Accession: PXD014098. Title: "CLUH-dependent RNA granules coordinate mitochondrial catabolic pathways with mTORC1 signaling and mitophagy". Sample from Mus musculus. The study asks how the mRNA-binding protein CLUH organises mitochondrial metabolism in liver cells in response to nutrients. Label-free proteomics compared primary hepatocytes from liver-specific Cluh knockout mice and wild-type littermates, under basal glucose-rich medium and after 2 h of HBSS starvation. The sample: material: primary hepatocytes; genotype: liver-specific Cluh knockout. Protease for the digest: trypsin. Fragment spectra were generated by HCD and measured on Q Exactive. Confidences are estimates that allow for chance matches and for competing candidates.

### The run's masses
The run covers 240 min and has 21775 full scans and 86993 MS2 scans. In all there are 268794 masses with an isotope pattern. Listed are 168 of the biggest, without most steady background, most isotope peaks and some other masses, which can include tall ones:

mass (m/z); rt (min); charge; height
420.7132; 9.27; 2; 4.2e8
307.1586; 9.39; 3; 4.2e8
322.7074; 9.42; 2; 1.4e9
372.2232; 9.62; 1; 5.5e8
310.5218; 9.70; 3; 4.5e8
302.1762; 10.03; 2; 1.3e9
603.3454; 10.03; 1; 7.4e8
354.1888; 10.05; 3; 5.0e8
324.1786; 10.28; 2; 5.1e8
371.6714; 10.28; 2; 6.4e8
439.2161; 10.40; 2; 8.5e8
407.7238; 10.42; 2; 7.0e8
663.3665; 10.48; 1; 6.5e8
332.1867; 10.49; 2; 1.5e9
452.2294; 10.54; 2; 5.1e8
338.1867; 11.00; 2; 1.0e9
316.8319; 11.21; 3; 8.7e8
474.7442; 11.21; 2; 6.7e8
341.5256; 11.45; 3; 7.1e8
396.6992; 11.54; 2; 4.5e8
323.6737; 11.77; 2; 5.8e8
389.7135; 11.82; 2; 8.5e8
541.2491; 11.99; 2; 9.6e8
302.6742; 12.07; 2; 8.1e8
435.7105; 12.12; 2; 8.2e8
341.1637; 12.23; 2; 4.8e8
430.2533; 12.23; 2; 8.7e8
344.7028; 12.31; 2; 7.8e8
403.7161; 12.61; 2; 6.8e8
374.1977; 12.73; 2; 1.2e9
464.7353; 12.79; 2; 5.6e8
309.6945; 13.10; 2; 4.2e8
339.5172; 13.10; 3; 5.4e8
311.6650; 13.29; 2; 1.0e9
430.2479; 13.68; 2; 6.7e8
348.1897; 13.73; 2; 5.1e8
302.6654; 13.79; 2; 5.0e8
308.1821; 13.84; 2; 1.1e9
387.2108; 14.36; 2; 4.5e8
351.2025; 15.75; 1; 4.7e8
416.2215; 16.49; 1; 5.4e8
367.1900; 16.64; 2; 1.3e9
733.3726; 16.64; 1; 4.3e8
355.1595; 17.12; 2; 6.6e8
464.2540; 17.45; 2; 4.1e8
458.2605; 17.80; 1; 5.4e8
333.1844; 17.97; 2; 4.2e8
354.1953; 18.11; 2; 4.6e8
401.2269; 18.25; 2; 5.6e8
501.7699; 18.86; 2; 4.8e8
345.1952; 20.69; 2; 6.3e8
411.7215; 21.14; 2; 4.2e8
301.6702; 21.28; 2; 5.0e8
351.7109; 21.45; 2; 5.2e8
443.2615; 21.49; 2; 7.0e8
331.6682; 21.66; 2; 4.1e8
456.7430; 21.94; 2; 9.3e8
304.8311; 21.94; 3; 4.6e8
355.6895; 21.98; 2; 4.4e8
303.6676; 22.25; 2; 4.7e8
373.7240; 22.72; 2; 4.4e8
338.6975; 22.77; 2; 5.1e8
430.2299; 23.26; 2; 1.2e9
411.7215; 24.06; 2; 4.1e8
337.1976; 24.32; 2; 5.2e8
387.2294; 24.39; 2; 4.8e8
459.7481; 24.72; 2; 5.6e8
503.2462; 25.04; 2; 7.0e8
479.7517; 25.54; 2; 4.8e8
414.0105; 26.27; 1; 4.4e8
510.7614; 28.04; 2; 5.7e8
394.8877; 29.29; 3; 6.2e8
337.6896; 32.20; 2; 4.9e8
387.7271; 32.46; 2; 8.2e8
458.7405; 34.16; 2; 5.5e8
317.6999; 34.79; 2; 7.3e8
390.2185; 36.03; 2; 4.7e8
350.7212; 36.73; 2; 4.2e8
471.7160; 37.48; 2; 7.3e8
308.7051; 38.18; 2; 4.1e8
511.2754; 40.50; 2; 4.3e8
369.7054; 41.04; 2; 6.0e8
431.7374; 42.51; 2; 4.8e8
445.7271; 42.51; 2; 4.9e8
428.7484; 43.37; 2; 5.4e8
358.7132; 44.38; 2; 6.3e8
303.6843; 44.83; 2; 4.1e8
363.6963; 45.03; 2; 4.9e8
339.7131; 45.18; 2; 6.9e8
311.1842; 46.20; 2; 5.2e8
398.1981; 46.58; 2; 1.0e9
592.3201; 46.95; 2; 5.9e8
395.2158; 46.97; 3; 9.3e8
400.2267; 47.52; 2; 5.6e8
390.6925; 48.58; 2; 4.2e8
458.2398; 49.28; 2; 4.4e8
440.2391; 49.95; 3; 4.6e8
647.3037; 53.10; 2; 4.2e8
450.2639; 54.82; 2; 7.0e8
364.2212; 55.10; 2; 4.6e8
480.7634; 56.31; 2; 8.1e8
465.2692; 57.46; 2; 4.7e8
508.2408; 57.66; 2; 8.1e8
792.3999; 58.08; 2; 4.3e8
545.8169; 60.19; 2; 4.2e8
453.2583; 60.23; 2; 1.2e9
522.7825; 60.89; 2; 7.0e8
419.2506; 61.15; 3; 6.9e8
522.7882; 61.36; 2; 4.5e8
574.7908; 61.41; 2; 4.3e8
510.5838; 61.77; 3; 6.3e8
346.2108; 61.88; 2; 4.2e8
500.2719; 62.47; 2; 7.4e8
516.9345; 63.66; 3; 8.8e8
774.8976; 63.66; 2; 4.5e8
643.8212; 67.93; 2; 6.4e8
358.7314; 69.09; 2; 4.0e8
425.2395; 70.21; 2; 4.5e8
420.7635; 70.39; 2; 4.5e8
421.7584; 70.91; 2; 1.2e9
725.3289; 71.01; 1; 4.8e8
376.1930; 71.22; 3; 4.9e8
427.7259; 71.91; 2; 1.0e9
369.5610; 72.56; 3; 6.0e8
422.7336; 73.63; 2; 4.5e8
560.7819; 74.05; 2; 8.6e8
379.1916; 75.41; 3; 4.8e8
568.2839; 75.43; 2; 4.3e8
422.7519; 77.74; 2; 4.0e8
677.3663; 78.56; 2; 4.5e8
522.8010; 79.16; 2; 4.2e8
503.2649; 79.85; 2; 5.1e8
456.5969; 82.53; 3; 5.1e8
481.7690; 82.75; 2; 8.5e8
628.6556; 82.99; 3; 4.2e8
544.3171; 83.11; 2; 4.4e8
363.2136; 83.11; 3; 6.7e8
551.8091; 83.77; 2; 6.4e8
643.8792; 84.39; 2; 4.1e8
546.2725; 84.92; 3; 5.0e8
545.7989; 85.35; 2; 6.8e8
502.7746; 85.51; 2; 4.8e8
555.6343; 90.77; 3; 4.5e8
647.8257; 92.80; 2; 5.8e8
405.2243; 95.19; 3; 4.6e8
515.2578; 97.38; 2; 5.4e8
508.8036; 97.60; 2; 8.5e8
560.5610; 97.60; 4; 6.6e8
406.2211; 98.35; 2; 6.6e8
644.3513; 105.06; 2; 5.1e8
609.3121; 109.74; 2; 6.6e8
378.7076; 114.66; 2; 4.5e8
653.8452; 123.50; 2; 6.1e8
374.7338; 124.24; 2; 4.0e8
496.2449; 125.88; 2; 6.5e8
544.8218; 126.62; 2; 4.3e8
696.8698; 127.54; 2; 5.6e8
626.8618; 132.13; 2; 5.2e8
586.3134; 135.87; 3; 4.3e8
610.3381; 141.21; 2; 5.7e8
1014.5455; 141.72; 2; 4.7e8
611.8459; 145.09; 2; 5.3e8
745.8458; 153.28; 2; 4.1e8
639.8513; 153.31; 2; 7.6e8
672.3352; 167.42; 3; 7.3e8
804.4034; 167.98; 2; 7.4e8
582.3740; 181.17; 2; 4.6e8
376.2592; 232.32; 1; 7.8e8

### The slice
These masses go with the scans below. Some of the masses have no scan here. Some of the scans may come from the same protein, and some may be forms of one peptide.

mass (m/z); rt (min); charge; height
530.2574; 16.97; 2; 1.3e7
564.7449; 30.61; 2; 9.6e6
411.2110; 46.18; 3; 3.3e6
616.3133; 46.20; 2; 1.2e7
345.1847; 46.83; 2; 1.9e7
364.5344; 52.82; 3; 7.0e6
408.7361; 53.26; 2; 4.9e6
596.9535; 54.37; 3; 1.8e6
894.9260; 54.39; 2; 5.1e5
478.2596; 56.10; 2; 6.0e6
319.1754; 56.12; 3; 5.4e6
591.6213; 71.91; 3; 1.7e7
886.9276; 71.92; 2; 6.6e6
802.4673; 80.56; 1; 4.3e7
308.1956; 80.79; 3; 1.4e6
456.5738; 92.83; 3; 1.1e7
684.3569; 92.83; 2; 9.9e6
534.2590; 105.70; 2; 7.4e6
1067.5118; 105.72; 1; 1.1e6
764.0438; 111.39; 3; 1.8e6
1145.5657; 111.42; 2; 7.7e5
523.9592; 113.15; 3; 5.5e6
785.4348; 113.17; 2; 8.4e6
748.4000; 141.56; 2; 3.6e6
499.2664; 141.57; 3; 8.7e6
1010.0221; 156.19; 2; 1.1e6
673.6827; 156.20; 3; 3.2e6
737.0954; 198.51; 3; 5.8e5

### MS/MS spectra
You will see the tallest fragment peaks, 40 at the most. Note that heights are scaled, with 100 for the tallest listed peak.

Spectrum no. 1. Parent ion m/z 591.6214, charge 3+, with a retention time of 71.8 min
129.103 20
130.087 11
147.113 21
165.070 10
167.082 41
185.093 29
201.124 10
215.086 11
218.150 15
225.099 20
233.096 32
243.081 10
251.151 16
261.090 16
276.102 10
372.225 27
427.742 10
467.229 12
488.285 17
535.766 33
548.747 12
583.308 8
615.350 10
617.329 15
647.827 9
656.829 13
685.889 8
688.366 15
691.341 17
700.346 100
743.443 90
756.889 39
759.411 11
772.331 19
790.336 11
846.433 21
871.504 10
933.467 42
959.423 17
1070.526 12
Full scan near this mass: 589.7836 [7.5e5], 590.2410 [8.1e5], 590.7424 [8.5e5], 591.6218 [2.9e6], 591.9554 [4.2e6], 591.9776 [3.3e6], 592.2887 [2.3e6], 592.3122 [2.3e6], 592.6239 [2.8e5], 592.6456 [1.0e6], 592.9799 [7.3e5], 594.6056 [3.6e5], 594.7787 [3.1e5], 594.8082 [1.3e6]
Fragment assignments: 147.113 y1, 218.150 y2, 488.285 y5, 617.329 y6, 688.366 y7, 846.433 y9, 933.467 y10, 1070.526 y11, 535.766 y11^2+, 656.829 y13^2+, 700.346 y14^2+, 756.889 y15^2+, 261.090 b2, 129.103 y1-18, 130.087 y1-17, 201.124 y2-17, 583.308 y12-18^2+, 647.827 y13-18^2+, 691.341 y14-18^2+, 243.081 b2-18, 233.096 a2, 225.099 HS internal, 251.151 LH internal, 467.229 SELH internal
Top hit: EMISELHSSAAEGNVAK
Probability correct: 0.99

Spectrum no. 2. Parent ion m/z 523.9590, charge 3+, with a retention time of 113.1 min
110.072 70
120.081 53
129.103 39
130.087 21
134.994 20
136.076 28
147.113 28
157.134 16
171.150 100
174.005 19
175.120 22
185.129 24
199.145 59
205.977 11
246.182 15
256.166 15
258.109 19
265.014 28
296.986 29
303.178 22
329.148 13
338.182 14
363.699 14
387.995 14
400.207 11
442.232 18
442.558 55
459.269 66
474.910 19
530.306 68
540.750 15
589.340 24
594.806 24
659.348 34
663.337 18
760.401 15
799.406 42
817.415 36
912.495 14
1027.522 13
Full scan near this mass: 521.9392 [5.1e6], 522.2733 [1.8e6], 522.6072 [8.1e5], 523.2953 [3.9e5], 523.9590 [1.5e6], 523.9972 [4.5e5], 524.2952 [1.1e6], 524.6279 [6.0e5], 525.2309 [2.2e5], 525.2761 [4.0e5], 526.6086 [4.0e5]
Fragment assignments: 175.120 y1, 303.178 y2, 459.269 y4, 530.306 y5, 659.348 y6, 760.401 y7, 817.415 y8, 199.145 b2, 799.406 y8-18, 400.207 y8-18^2+, 912.495 y9-18, 1027.522 y10-18, 171.150 a2, 157.134 LA-28 internal, 185.129 LA internal, 256.166 LAA internal, 258.109 AAD internal, 329.148 AAAD internal
Top hit: VVLAAADLGTEAGVQR
Probability correct: 0.99

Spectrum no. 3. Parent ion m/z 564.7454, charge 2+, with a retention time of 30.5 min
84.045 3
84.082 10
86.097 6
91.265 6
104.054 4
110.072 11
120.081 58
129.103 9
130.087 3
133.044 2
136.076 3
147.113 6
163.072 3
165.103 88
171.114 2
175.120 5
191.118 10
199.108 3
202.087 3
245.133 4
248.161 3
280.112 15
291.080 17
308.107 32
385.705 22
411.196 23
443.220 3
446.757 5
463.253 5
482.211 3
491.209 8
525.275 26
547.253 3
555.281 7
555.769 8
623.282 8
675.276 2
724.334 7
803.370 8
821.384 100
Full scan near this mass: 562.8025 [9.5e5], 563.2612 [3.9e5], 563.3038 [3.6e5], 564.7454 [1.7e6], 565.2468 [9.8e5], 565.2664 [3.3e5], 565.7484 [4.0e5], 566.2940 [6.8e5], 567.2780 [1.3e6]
Fragment assignments: 147.113 y1, 248.161 y2, 463.253 y5, 623.282 y6, 724.334 y7, 821.384 y8, 411.196 y8^2+, 491.209 y9^2+, 308.107 b2, 129.103 y1-18, 130.087 y1-17, 803.370 y8-18, 482.211 y9-18^2+, 280.112 a2, 171.114 PT-28 internal, 199.108 PT internal, 84.082 Imm-K-17, 120.081 Imm-F, 133.044 Imm-C(cam)
Top hit: FC[+57.0215]PTC[+57.0215]GSATK
Probability correct: 0.99

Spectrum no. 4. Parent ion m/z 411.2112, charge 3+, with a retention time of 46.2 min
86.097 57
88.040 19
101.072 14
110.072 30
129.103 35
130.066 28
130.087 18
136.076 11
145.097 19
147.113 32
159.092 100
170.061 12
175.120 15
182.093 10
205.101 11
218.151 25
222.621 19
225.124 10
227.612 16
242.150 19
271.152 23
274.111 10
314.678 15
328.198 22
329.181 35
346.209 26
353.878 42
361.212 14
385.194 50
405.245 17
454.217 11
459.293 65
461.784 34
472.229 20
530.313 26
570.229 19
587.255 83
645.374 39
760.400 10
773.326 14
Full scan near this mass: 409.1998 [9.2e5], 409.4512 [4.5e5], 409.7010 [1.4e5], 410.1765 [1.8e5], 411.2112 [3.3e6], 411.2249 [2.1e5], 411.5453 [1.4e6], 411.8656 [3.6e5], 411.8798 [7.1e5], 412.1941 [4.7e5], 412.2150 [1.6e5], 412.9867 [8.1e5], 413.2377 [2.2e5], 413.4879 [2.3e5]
Fragment assignments: 147.113 y1, 218.151 y2, 346.209 y3, 459.293 y4, 645.374 y5, 760.400 y6, 271.152 b2, 385.194 b3, 472.229 b4, 587.255 b5, 129.103 y1-18, 130.087 y1-17, 328.198 y3-18, 329.181 y3-17, 314.678 y5-17^2+, 454.217 b4-18, 227.612 b4-18^2+, 570.229 b5-17, 242.150 LQ internal, 86.097 Imm-L/I, 88.040 Imm-D, 101.072 Imm-Q, 159.092 Imm-W
Top hit: RNNSDWLQAK
Probability correct: 0.99

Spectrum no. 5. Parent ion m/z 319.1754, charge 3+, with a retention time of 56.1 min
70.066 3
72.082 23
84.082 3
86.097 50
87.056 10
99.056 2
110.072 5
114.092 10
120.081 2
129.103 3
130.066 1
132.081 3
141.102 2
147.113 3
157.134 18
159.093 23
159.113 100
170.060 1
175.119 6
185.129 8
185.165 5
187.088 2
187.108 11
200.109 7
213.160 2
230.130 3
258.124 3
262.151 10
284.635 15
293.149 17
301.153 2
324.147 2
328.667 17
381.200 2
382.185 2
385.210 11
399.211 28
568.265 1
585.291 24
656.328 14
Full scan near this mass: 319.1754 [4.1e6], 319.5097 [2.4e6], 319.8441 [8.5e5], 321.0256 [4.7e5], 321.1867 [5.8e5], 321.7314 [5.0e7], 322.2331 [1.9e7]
Fragment assignments: 175.119 y1, 262.151 y2, 399.211 y3, 200.109 y3^2+, 585.291 y4, 293.149 y4^2+, 656.328 y5, 328.667 y5^2+, 385.210 y6^2+, 187.108 b2, 381.200 y3-18, 382.185 y3-17, 568.265 y4-17, 284.635 y4-17^2+, 159.113 a2, 157.134 LA-28 internal, 185.129 LA internal, 185.165 VL-28 internal, 213.160 VL internal, 230.130 AW-28 internal, 258.124 AW internal, 324.147 WH internal, 72.082 Imm-V, 86.097 Imm-L/I, 110.072 Imm-H, 159.093 Imm-W
Top hit: SVLAWHSR
Probability correct: 0.99

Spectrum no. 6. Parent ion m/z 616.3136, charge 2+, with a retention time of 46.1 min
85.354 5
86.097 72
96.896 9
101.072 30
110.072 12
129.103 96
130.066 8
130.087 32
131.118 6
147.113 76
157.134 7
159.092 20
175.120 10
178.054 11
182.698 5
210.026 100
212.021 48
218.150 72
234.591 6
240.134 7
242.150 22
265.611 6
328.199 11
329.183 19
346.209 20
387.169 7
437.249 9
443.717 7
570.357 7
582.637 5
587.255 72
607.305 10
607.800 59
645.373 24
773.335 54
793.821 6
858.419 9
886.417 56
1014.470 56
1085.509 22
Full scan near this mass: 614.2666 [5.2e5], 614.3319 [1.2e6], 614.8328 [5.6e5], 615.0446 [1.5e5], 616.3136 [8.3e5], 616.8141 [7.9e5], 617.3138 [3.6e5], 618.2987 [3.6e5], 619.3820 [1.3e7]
The same neutral mass as scan 4, in a different charge state and at about the same time. Recurring here: that scan's b5, y1, y2, y3 and y5.
Fragment assignments: 147.113 y1, 218.150 y2, 346.209 y3, 645.373 y5, 587.255 b5, 773.335 b6, 387.169 b6^2+, 886.417 b7, 443.717 b7^2+, 1014.470 b8, 1085.509 b9, 129.103 y1-18, 130.087 y1-17, 328.199 y3-18, 329.183 y3-17, 858.419 a7, 607.305 prec-18^2+, 607.800 prec-17^2+, 242.150 LQ internal, 86.097 Imm-L/I, 101.072 Imm-Q, 159.092 Imm-W
Top hit: RNNSDWLQAK
Probability correct: 0.99

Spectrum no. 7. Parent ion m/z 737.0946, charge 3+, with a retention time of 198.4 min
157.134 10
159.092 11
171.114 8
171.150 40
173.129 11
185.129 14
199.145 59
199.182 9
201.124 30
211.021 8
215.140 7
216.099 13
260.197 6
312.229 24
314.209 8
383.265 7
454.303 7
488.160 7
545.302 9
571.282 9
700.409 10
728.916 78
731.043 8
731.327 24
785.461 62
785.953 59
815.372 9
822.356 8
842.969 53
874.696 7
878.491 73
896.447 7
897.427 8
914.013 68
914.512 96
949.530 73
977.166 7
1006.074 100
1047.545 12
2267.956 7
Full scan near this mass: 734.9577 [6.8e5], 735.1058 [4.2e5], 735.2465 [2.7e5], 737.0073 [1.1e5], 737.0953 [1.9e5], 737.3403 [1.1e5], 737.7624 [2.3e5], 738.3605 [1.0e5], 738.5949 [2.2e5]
Fragment assignments: 700.409 y13^2+, 728.916 y14^2+, 785.461 y15^2+, 842.969 y16^2+, 878.491 y17^2+, 914.013 y18^2+, 949.530 y19^2+, 1006.074 y20^2+, 199.145 b2, 312.229 b3, 383.265 b4, 454.303 b5, 171.150 a2, 157.134 LA-28 internal, 171.114 LG internal, 173.129 LS-28 internal, 185.129 LA internal, 201.124 LS internal, 314.209 LLS internal, 914.512 y18^2+ iso1
Top hit: VVLAAADLGTEAGVQRLLSAVR
Probability correct: 0.90

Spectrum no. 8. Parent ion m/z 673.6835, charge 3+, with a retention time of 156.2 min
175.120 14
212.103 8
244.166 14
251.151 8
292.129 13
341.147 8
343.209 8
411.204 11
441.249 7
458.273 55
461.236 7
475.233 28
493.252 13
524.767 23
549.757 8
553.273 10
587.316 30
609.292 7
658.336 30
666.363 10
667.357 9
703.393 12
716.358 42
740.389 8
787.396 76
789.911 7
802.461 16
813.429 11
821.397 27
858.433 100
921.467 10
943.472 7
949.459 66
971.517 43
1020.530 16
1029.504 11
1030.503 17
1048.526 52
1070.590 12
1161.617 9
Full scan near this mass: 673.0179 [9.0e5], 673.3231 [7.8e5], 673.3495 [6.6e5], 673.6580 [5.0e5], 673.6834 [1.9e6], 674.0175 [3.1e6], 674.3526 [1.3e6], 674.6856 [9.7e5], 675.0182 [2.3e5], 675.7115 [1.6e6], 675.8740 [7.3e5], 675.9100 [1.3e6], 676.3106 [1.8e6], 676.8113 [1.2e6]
Fragment assignments: 175.120 y1, 458.273 y4, 587.316 y5, 716.358 y6, 787.396 y7, 858.433 y8, 971.517 y9, 1070.590 y10, 658.336 b6, 821.397 b7, 411.204 b7^2+, 949.459 b8, 475.233 b8^2+, 1048.526 b9, 524.767 b9^2+, 1161.617 b10, 343.209 y3-18, 441.249 y4-17, 921.467 a8, 1020.530 a9, 292.129 YQ internal
Top hit: AARDMLYQVLAAEEPSVR
Probability correct: 0.99

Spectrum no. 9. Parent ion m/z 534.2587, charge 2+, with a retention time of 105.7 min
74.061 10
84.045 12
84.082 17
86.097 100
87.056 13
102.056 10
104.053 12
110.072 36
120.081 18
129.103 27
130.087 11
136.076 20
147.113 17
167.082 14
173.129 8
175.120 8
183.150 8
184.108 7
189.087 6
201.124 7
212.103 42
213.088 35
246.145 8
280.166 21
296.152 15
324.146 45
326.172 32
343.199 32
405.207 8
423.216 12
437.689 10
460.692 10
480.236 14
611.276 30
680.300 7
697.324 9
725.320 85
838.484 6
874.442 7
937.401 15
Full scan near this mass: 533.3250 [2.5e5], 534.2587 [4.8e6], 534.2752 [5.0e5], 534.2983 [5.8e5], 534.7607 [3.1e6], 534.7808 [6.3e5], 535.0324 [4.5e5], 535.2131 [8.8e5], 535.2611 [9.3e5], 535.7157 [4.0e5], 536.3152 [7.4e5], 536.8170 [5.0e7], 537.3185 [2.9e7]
Fragment assignments: 246.145 y2, 343.199 y3, 324.146 b2, 423.216 b3, 480.236 b4, 611.276 b5, 725.320 b6, 326.172 y3-17, 405.207 b3-18, 296.152 a2, 697.324 a6, 184.108 NP-28 internal, 212.103 NP internal, 86.097 Imm-L/I, 87.056 Imm-N, 104.053 Imm-M, 110.072 Imm-H
Top hit: HWVGMNPNL
Probability correct: 0.99

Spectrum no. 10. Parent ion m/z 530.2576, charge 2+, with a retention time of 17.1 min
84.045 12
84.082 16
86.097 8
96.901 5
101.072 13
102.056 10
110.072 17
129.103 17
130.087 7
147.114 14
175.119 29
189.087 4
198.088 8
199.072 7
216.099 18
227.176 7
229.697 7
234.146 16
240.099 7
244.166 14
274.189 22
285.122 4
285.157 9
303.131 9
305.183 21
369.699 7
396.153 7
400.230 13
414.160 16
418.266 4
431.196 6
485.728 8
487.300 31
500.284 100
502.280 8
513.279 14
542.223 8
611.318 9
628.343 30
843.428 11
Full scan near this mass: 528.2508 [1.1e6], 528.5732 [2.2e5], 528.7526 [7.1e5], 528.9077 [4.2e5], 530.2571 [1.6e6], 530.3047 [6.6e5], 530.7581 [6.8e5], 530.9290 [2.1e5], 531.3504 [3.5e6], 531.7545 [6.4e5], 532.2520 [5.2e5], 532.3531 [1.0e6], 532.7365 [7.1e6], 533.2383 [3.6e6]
Fragment assignments: 175.119 y1, 274.189 y2, 500.284 y4, 628.343 y5, 843.428 y7, 611.318 y5-17, 369.699 y6-18^2+, 199.072 b2-18, 414.160 b4-18, 542.223 b5-18, 102.056 a1, 189.087 a2, 198.088 SQ-18 internal, 216.099 SQ internal, 285.122 SSQ-18 internal, 303.131 SSQ internal, 84.045 Imm-E-18, 101.072 Imm-Q
Top hit: ESSQQPEVR
Probability correct: 0.99

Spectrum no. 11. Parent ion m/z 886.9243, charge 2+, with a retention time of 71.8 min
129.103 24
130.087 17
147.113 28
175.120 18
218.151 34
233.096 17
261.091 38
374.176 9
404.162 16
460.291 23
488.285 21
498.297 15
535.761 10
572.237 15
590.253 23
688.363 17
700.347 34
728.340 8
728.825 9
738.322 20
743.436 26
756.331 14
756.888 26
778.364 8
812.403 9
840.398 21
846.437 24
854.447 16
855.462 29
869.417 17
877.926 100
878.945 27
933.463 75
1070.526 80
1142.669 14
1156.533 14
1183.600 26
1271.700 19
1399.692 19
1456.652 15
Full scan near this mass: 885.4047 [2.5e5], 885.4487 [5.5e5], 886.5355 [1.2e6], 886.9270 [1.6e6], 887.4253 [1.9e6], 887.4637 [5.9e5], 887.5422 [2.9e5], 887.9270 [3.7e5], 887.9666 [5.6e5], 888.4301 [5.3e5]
Same neutral mass as scan 1, at another charge and at about the same time. Recurring here: scan 1's y5, y7, y9, y10, y11, y11^2+, y14^2+ and y15^2+.
Fragment assignments: 147.113 y1, 218.151 y2, 488.285 y5, 688.363 y7, 846.437 y9, 933.463 y10, 1070.526 y11, 535.761 y11^2+, 1183.600 y12, 1399.692 y14, 700.347 y14^2+, 756.888 y15^2+, 261.091 b2, 374.176 b3, 590.253 b5, 840.398 b7, 1156.533 b11, 1456.652 b14, 728.825 b14^2+, 778.364 b15^2+, 129.103 y1-18, 130.087 y1-17, 572.237 b5-18, 233.096 a2, 812.403 a7, 877.926 prec-18^2+
Top hit: EMISELHSSAAEGNVAK
Probability correct: 0.90

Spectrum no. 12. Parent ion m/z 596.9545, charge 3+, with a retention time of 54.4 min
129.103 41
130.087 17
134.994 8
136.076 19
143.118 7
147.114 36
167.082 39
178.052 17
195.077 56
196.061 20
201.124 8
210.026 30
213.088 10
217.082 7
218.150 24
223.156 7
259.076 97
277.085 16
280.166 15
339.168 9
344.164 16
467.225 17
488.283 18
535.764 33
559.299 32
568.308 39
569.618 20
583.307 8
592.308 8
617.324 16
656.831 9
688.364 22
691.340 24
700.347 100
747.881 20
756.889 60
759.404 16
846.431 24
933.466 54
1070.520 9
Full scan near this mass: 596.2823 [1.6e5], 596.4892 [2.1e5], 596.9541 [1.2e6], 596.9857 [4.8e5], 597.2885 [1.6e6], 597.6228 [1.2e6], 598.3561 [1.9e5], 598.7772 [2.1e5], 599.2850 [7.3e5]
Against scan 1, this peptide measures about 16.00 Da heavier. Recurring here: that scan's y7, y9, y10, y11, y11^2+, y13^2+, y14^2+ and y15^2+. Moved by the same mass: scan 1's b2 to 277.085.
Fragment assignments: 147.114 y1, 218.150 y2, 488.283 y5, 617.324 y6, 688.364 y7, 759.404 y8, 846.431 y9, 933.466 y10, 1070.520 y11, 535.764 y11^2+, 592.308 y12^2+, 656.831 y13^2+, 700.347 y14^2+, 756.889 y15^2+, 277.085 b2, 129.103 y1-18, 130.087 y1-17, 201.124 y2-17, 583.307 y12-18^2+, 691.340 y14-18^2+, 747.881 y15-18^2+, 213.088 b2-64, 259.076 b2-18, 217.082 SE internal, 467.225 SELH internal
Top hit: EM[+15.9949]ISELHSSAAEGNVAK
Probability correct: 0.99

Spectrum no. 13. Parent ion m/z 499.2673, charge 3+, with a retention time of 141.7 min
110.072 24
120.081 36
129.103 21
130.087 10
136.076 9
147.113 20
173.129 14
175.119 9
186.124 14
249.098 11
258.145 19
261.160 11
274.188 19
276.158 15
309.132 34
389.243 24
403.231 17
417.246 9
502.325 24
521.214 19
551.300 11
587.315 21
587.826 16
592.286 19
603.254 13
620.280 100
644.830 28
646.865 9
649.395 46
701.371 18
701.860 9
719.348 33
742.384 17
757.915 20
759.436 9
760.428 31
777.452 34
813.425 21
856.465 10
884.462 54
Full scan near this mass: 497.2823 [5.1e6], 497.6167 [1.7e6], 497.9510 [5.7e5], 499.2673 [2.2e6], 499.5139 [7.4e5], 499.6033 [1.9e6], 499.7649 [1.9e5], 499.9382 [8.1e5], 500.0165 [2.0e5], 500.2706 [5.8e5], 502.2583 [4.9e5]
Fragment assignments: 147.113 y1, 276.158 y2, 389.243 y3, 502.325 y4, 649.395 y5, 777.452 y6, 309.132 b3, 521.214 b5, 620.280 b6, 719.348 b7, 129.103 y1-18, 130.087 y1-17, 258.145 y2-18, 759.436 y6-18, 760.428 y6-17, 603.254 b6-17, 592.286 a6, 261.160 FL internal, 110.072 Imm-H, 120.081 Imm-F
Top hit: NGHPDVVQFLLEK
Probability correct: 0.99

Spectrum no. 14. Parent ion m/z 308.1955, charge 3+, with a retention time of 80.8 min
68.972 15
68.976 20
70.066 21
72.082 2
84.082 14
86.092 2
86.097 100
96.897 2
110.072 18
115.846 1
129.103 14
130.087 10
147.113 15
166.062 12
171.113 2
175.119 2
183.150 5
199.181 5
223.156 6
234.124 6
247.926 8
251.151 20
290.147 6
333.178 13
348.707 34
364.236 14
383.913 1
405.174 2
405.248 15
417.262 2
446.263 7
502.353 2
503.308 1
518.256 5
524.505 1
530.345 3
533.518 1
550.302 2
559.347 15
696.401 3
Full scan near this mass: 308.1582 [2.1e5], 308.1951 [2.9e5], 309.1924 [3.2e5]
Fragment assignments: 147.113 y1, 333.178 y3, 446.263 y4, 559.347 y5, 696.401 y6, 348.707 y6^2+, 405.248 y7^2+, 364.236 b3, 129.103 y1-18, 130.087 y1-17, 199.181 a2, 171.113 LG internal, 223.156 IH-28 internal, 251.151 IH internal, 84.082 Imm-K-17, 86.097 Imm-L/I, 110.072 Imm-H
Top hit: LIHLLGEK
Probability correct: 0.90
Not ruled out: ILHILGEK (prob. 0.10)
Mass alone cannot separate the I and L versions.

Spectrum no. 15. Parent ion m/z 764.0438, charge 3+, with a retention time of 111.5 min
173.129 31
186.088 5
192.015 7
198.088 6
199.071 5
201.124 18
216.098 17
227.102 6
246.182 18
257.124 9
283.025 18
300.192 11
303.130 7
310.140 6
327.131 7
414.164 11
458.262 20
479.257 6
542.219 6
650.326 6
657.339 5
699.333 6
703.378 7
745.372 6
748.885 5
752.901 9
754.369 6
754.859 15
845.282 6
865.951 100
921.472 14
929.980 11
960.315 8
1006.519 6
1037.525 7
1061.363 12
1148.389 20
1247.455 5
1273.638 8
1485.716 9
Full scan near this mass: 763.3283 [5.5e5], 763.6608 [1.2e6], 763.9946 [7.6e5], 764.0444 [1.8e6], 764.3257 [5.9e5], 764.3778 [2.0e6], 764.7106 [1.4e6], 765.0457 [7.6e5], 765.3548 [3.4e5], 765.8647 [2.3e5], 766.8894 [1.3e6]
Fragment assignments: 246.182 y2, 458.262 y4, 752.901 y12^2+, 865.951 y14^2+, 929.980 y15^2+, 1037.525 y17^2+, 921.472 y15-17^2+, 199.071 b2-18, 414.164 b4-18, 542.219 b5-18, 198.088 SQ-18 internal, 216.098 SQ internal, 227.102 PE internal, 257.124 QQ internal, 303.130 SSQ internal
Top hit: ESSQQPEVRLC[+57.0215]QLNYPDVK
Probability correct: 0.90

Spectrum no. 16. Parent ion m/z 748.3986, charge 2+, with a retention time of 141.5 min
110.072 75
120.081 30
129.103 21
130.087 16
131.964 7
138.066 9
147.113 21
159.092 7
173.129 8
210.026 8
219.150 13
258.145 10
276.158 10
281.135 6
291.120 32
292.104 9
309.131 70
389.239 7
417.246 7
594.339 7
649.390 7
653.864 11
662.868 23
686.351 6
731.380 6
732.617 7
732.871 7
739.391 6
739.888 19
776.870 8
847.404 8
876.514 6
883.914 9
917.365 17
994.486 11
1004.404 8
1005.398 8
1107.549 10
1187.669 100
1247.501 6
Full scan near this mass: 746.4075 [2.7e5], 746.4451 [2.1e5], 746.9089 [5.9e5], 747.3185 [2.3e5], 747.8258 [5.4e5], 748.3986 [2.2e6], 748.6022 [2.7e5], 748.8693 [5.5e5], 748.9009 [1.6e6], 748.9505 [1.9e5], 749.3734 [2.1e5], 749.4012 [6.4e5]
The same neutral mass as scan 13, in a different charge state and at about the same time. Recurring here: scan 13's b3, y1, y2, y3 and y5.
Fragment assignments: 147.113 y1, 276.158 y2, 389.239 y3, 649.390 y5, 876.514 y7, 1187.669 y10, 594.339 y10^2+, 662.868 y11^2+, 309.131 b3, 847.404 b8, 994.486 b9, 1107.549 b10, 129.103 y1-18, 130.087 y1-17, 258.145 y2-18, 653.864 y11-18^2+, 291.120 b3-18, 292.104 b3-17, 281.135 a3, 739.391 prec-18^2+, 739.888 prec-17^2+, 686.351 PDVVQF internal, 110.072 Imm-H, 120.081 Imm-F
Top hit: NGHPDVVQFLLEK
Probability correct: 0.99

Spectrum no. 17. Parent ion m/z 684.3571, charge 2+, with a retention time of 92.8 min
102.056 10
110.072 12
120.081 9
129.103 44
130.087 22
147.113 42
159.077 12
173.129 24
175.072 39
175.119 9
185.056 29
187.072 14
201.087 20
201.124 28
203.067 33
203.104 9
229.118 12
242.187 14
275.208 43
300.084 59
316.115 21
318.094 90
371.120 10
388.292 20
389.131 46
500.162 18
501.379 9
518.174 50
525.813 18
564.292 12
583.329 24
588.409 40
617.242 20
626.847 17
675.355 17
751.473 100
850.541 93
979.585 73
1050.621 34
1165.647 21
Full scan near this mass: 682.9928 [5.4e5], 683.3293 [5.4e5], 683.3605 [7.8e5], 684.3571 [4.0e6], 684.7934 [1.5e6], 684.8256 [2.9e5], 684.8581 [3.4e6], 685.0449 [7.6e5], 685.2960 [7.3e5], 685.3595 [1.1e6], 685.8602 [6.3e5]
Fragment assignments: 147.113 y1, 275.208 y2, 388.292 y3, 501.379 y4, 588.409 y5, 751.473 y6, 850.541 y7, 979.585 y8, 1050.621 y9, 525.813 y9^2+, 1165.647 y10, 583.329 y10^2+, 626.847 y11^2+, 203.067 b2, 318.094 b3, 389.131 b4, 518.174 b5, 617.242 b6, 129.103 y1-18, 130.087 y1-17, 185.056 b2-18, 300.084 b3-18, 371.120 b4-18, 500.162 b5-18, 175.072 a2, 675.355 prec-18^2+, 159.077 DA-28 internal, 173.129 SI-28 internal, 187.072 DA internal, 201.087 AE internal, 201.124 SI internal, 229.118 EV internal, 242.187 IK internal, 316.115 DAE internal, 102.056 Imm-E
Top hit: DSDAEVYSIIKK
Probability correct: 0.99

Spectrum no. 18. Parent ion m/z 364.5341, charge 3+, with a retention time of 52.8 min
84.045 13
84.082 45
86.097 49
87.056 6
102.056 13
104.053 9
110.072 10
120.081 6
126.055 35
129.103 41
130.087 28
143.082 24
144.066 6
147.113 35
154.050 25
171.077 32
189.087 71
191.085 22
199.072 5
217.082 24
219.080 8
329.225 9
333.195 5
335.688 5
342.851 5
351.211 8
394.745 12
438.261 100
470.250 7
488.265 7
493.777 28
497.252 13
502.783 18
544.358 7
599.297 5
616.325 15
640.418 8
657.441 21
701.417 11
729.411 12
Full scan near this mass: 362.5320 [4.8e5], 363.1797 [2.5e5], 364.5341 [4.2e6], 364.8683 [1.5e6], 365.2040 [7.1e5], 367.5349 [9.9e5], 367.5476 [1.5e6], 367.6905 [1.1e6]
Fragment assignments: 147.113 y1, 544.358 y4, 657.441 y5, 329.225 y5^2+, 394.745 y6^2+, 438.261 y7^2+, 502.783 y8^2+, 217.082 b2, 129.103 y1-18, 130.087 y1-17, 640.418 y5-17, 493.777 y8-18^2+, 199.072 b2-18, 189.087 a2, 191.085 SM-28 internal, 219.080 SM internal, 488.265 SMLR internal, 84.045 Imm-E-18, 84.082 Imm-K-17, 86.097 Imm-L/I, 102.056 Imm-E, 104.053 Imm-M
Top hit: SESMLRQLK
Probability correct: 0.99

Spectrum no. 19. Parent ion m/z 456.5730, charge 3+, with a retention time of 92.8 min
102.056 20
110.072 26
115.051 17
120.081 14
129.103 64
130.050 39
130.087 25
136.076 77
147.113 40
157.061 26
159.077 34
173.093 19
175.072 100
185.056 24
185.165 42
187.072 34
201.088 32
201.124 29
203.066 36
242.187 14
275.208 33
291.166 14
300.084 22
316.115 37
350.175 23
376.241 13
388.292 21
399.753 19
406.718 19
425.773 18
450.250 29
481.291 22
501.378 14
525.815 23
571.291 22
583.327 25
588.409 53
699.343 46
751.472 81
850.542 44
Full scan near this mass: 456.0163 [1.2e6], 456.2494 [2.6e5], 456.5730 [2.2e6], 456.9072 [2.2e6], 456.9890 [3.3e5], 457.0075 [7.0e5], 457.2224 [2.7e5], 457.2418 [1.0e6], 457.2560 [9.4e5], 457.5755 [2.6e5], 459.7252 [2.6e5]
The same neutral mass as scan 17, in a different charge state and at about the same time. The peaks in common include that scan's y2, y3, y4, y5, y6, y7, y9^2+ and y10^2+.
Fragment assignments: 147.113 y1, 275.208 y2, 388.292 y3, 501.378 y4, 588.409 y5, 751.472 y6, 376.241 y6^2+, 850.542 y7, 425.773 y7^2+, 525.815 y9^2+, 583.327 y10^2+, 203.066 b2, 129.103 y1-18, 130.087 y1-17, 481.291 y8-18^2+, 185.056 b2-18, 300.084 b3-18, 175.072 a2, 159.077 DA-28 internal, 173.093 AE-28 internal, 187.072 DA internal, 201.088 AE internal, 201.124 SI internal, 242.187 IK internal, 316.115 DAE internal, 102.056 Imm-E, 136.076 Imm-Y
Top hit: DSDAEVYSIIKK
Probability correct: 0.99

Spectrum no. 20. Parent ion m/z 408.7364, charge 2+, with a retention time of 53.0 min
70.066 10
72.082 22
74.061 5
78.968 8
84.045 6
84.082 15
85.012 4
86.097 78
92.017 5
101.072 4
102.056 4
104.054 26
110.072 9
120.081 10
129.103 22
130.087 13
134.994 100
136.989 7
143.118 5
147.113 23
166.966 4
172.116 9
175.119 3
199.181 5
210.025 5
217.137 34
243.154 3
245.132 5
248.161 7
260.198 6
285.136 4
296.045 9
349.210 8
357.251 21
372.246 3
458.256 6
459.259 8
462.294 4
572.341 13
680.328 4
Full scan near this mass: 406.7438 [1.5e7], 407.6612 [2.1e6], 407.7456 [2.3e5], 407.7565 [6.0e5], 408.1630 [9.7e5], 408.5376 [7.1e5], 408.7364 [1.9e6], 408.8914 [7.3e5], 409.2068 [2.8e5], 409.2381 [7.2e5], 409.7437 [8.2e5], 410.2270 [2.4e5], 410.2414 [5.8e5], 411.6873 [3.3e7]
Fragment assignments: 147.113 y1, 260.198 y2, 357.251 y3, 243.154 y4^2+, 572.341 y5, 245.132 b2, 129.103 y1-18, 130.087 y1-17, 217.137 a2, 70.066 Imm-P, 84.045 Imm-Q-17, 84.082 Imm-K-17, 86.097 Imm-L/I, 101.072 Imm-Q, 104.054 Imm-M
Top hit: MLSQPLK
Probability correct: 0.99

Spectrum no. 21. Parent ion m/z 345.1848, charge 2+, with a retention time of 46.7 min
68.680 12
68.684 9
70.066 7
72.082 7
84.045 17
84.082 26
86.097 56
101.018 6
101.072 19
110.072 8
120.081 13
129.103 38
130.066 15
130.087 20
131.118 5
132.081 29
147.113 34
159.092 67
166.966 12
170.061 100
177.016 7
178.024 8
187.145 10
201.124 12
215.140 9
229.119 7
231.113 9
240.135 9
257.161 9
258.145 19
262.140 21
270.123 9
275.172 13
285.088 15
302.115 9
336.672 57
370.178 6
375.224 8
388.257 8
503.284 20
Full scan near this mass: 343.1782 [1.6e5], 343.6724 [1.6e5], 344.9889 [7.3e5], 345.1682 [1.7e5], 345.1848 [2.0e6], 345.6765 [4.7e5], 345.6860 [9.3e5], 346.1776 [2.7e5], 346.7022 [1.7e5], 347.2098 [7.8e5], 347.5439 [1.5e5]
Fragment assignments: -
Top hit: no reliable match

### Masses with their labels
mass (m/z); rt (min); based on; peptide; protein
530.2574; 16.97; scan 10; ESSQQPEVR; Nudt12
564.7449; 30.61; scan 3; FC[+57.0215]PTC[+57.0215]GSATK; Nudt12
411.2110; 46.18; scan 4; RNNSDWLQAK; Nudt12
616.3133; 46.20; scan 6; RNNSDWLQAK; Nudt12
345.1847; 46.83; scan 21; not assigned; -
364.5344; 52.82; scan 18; SESMLRQLK; Spr
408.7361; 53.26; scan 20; MLSQPLK; Shmt1
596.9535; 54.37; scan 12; EM[+15.9949]ISELHSSAAEGNVAK; Nudt12
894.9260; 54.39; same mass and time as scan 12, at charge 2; EM[+15.9949]ISELHSSAAEGNVAK; Nudt12
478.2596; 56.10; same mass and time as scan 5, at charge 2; SVLAWHSR; Nudt12
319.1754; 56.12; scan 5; SVLAWHSR; Nudt12
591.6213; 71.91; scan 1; EMISELHSSAAEGNVAK; Nudt12
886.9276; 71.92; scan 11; EMISELHSSAAEGNVAK; Nudt12
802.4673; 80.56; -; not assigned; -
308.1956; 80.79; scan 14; LIHLLGEK; Pnpla7 (or a close relative)
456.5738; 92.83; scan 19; DSDAEVYSIIKK; Shmt1
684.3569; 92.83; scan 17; DSDAEVYSIIKK; Shmt1
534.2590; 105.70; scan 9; HWVGMNPNL; Nudt12
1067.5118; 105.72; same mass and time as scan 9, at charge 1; HWVGMNPNL; Nudt12
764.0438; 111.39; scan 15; ESSQQPEVRLC[+57.0215]QLNYPDVK; Nudt12
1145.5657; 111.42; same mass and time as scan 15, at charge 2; ESSQQPEVRLC[+57.0215]QLNYPDVK; Nudt12
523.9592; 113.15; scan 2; VVLAAADLGTEAGVQR; Spr
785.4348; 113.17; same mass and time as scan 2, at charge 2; VVLAAADLGTEAGVQR; Spr
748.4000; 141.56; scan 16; NGHPDVVQFLLEK; Nudt12
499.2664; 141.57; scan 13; NGHPDVVQFLLEK; Nudt12
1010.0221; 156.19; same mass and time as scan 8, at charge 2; AARDMLYQVLAAEEPSVR; Spr
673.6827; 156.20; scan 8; AARDMLYQVLAAEEPSVR; Spr
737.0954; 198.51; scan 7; VVLAAADLGTEAGVQRLLSAVR; Spr

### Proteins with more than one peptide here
- Scans 1, 3, 4, 5, 6, 9, 10, 11, 12, 13, 15 and 16: 8 peptides of NAD-capped RNA hydrolase NUDT12 (Nudt12, Q9DCN1). These scans cover residues 11-27, 56-68, 133-142, 167-185, 273-280, 283-292 and 454-462 of its 462 residues.
- Scans 2, 7, 8 and 18: 4 peptides of Sepiapterin reductase (Spr, Q64105). These scans cover residues 44-52, 64-85 and 176-193 of its 261 residues.
- Scans 17, 19 and 20: 2 peptides of Serine hydroxymethyltransferase, cytosolic (Shmt1, P50431). These scans cover residues 15-33 of its 478 residues.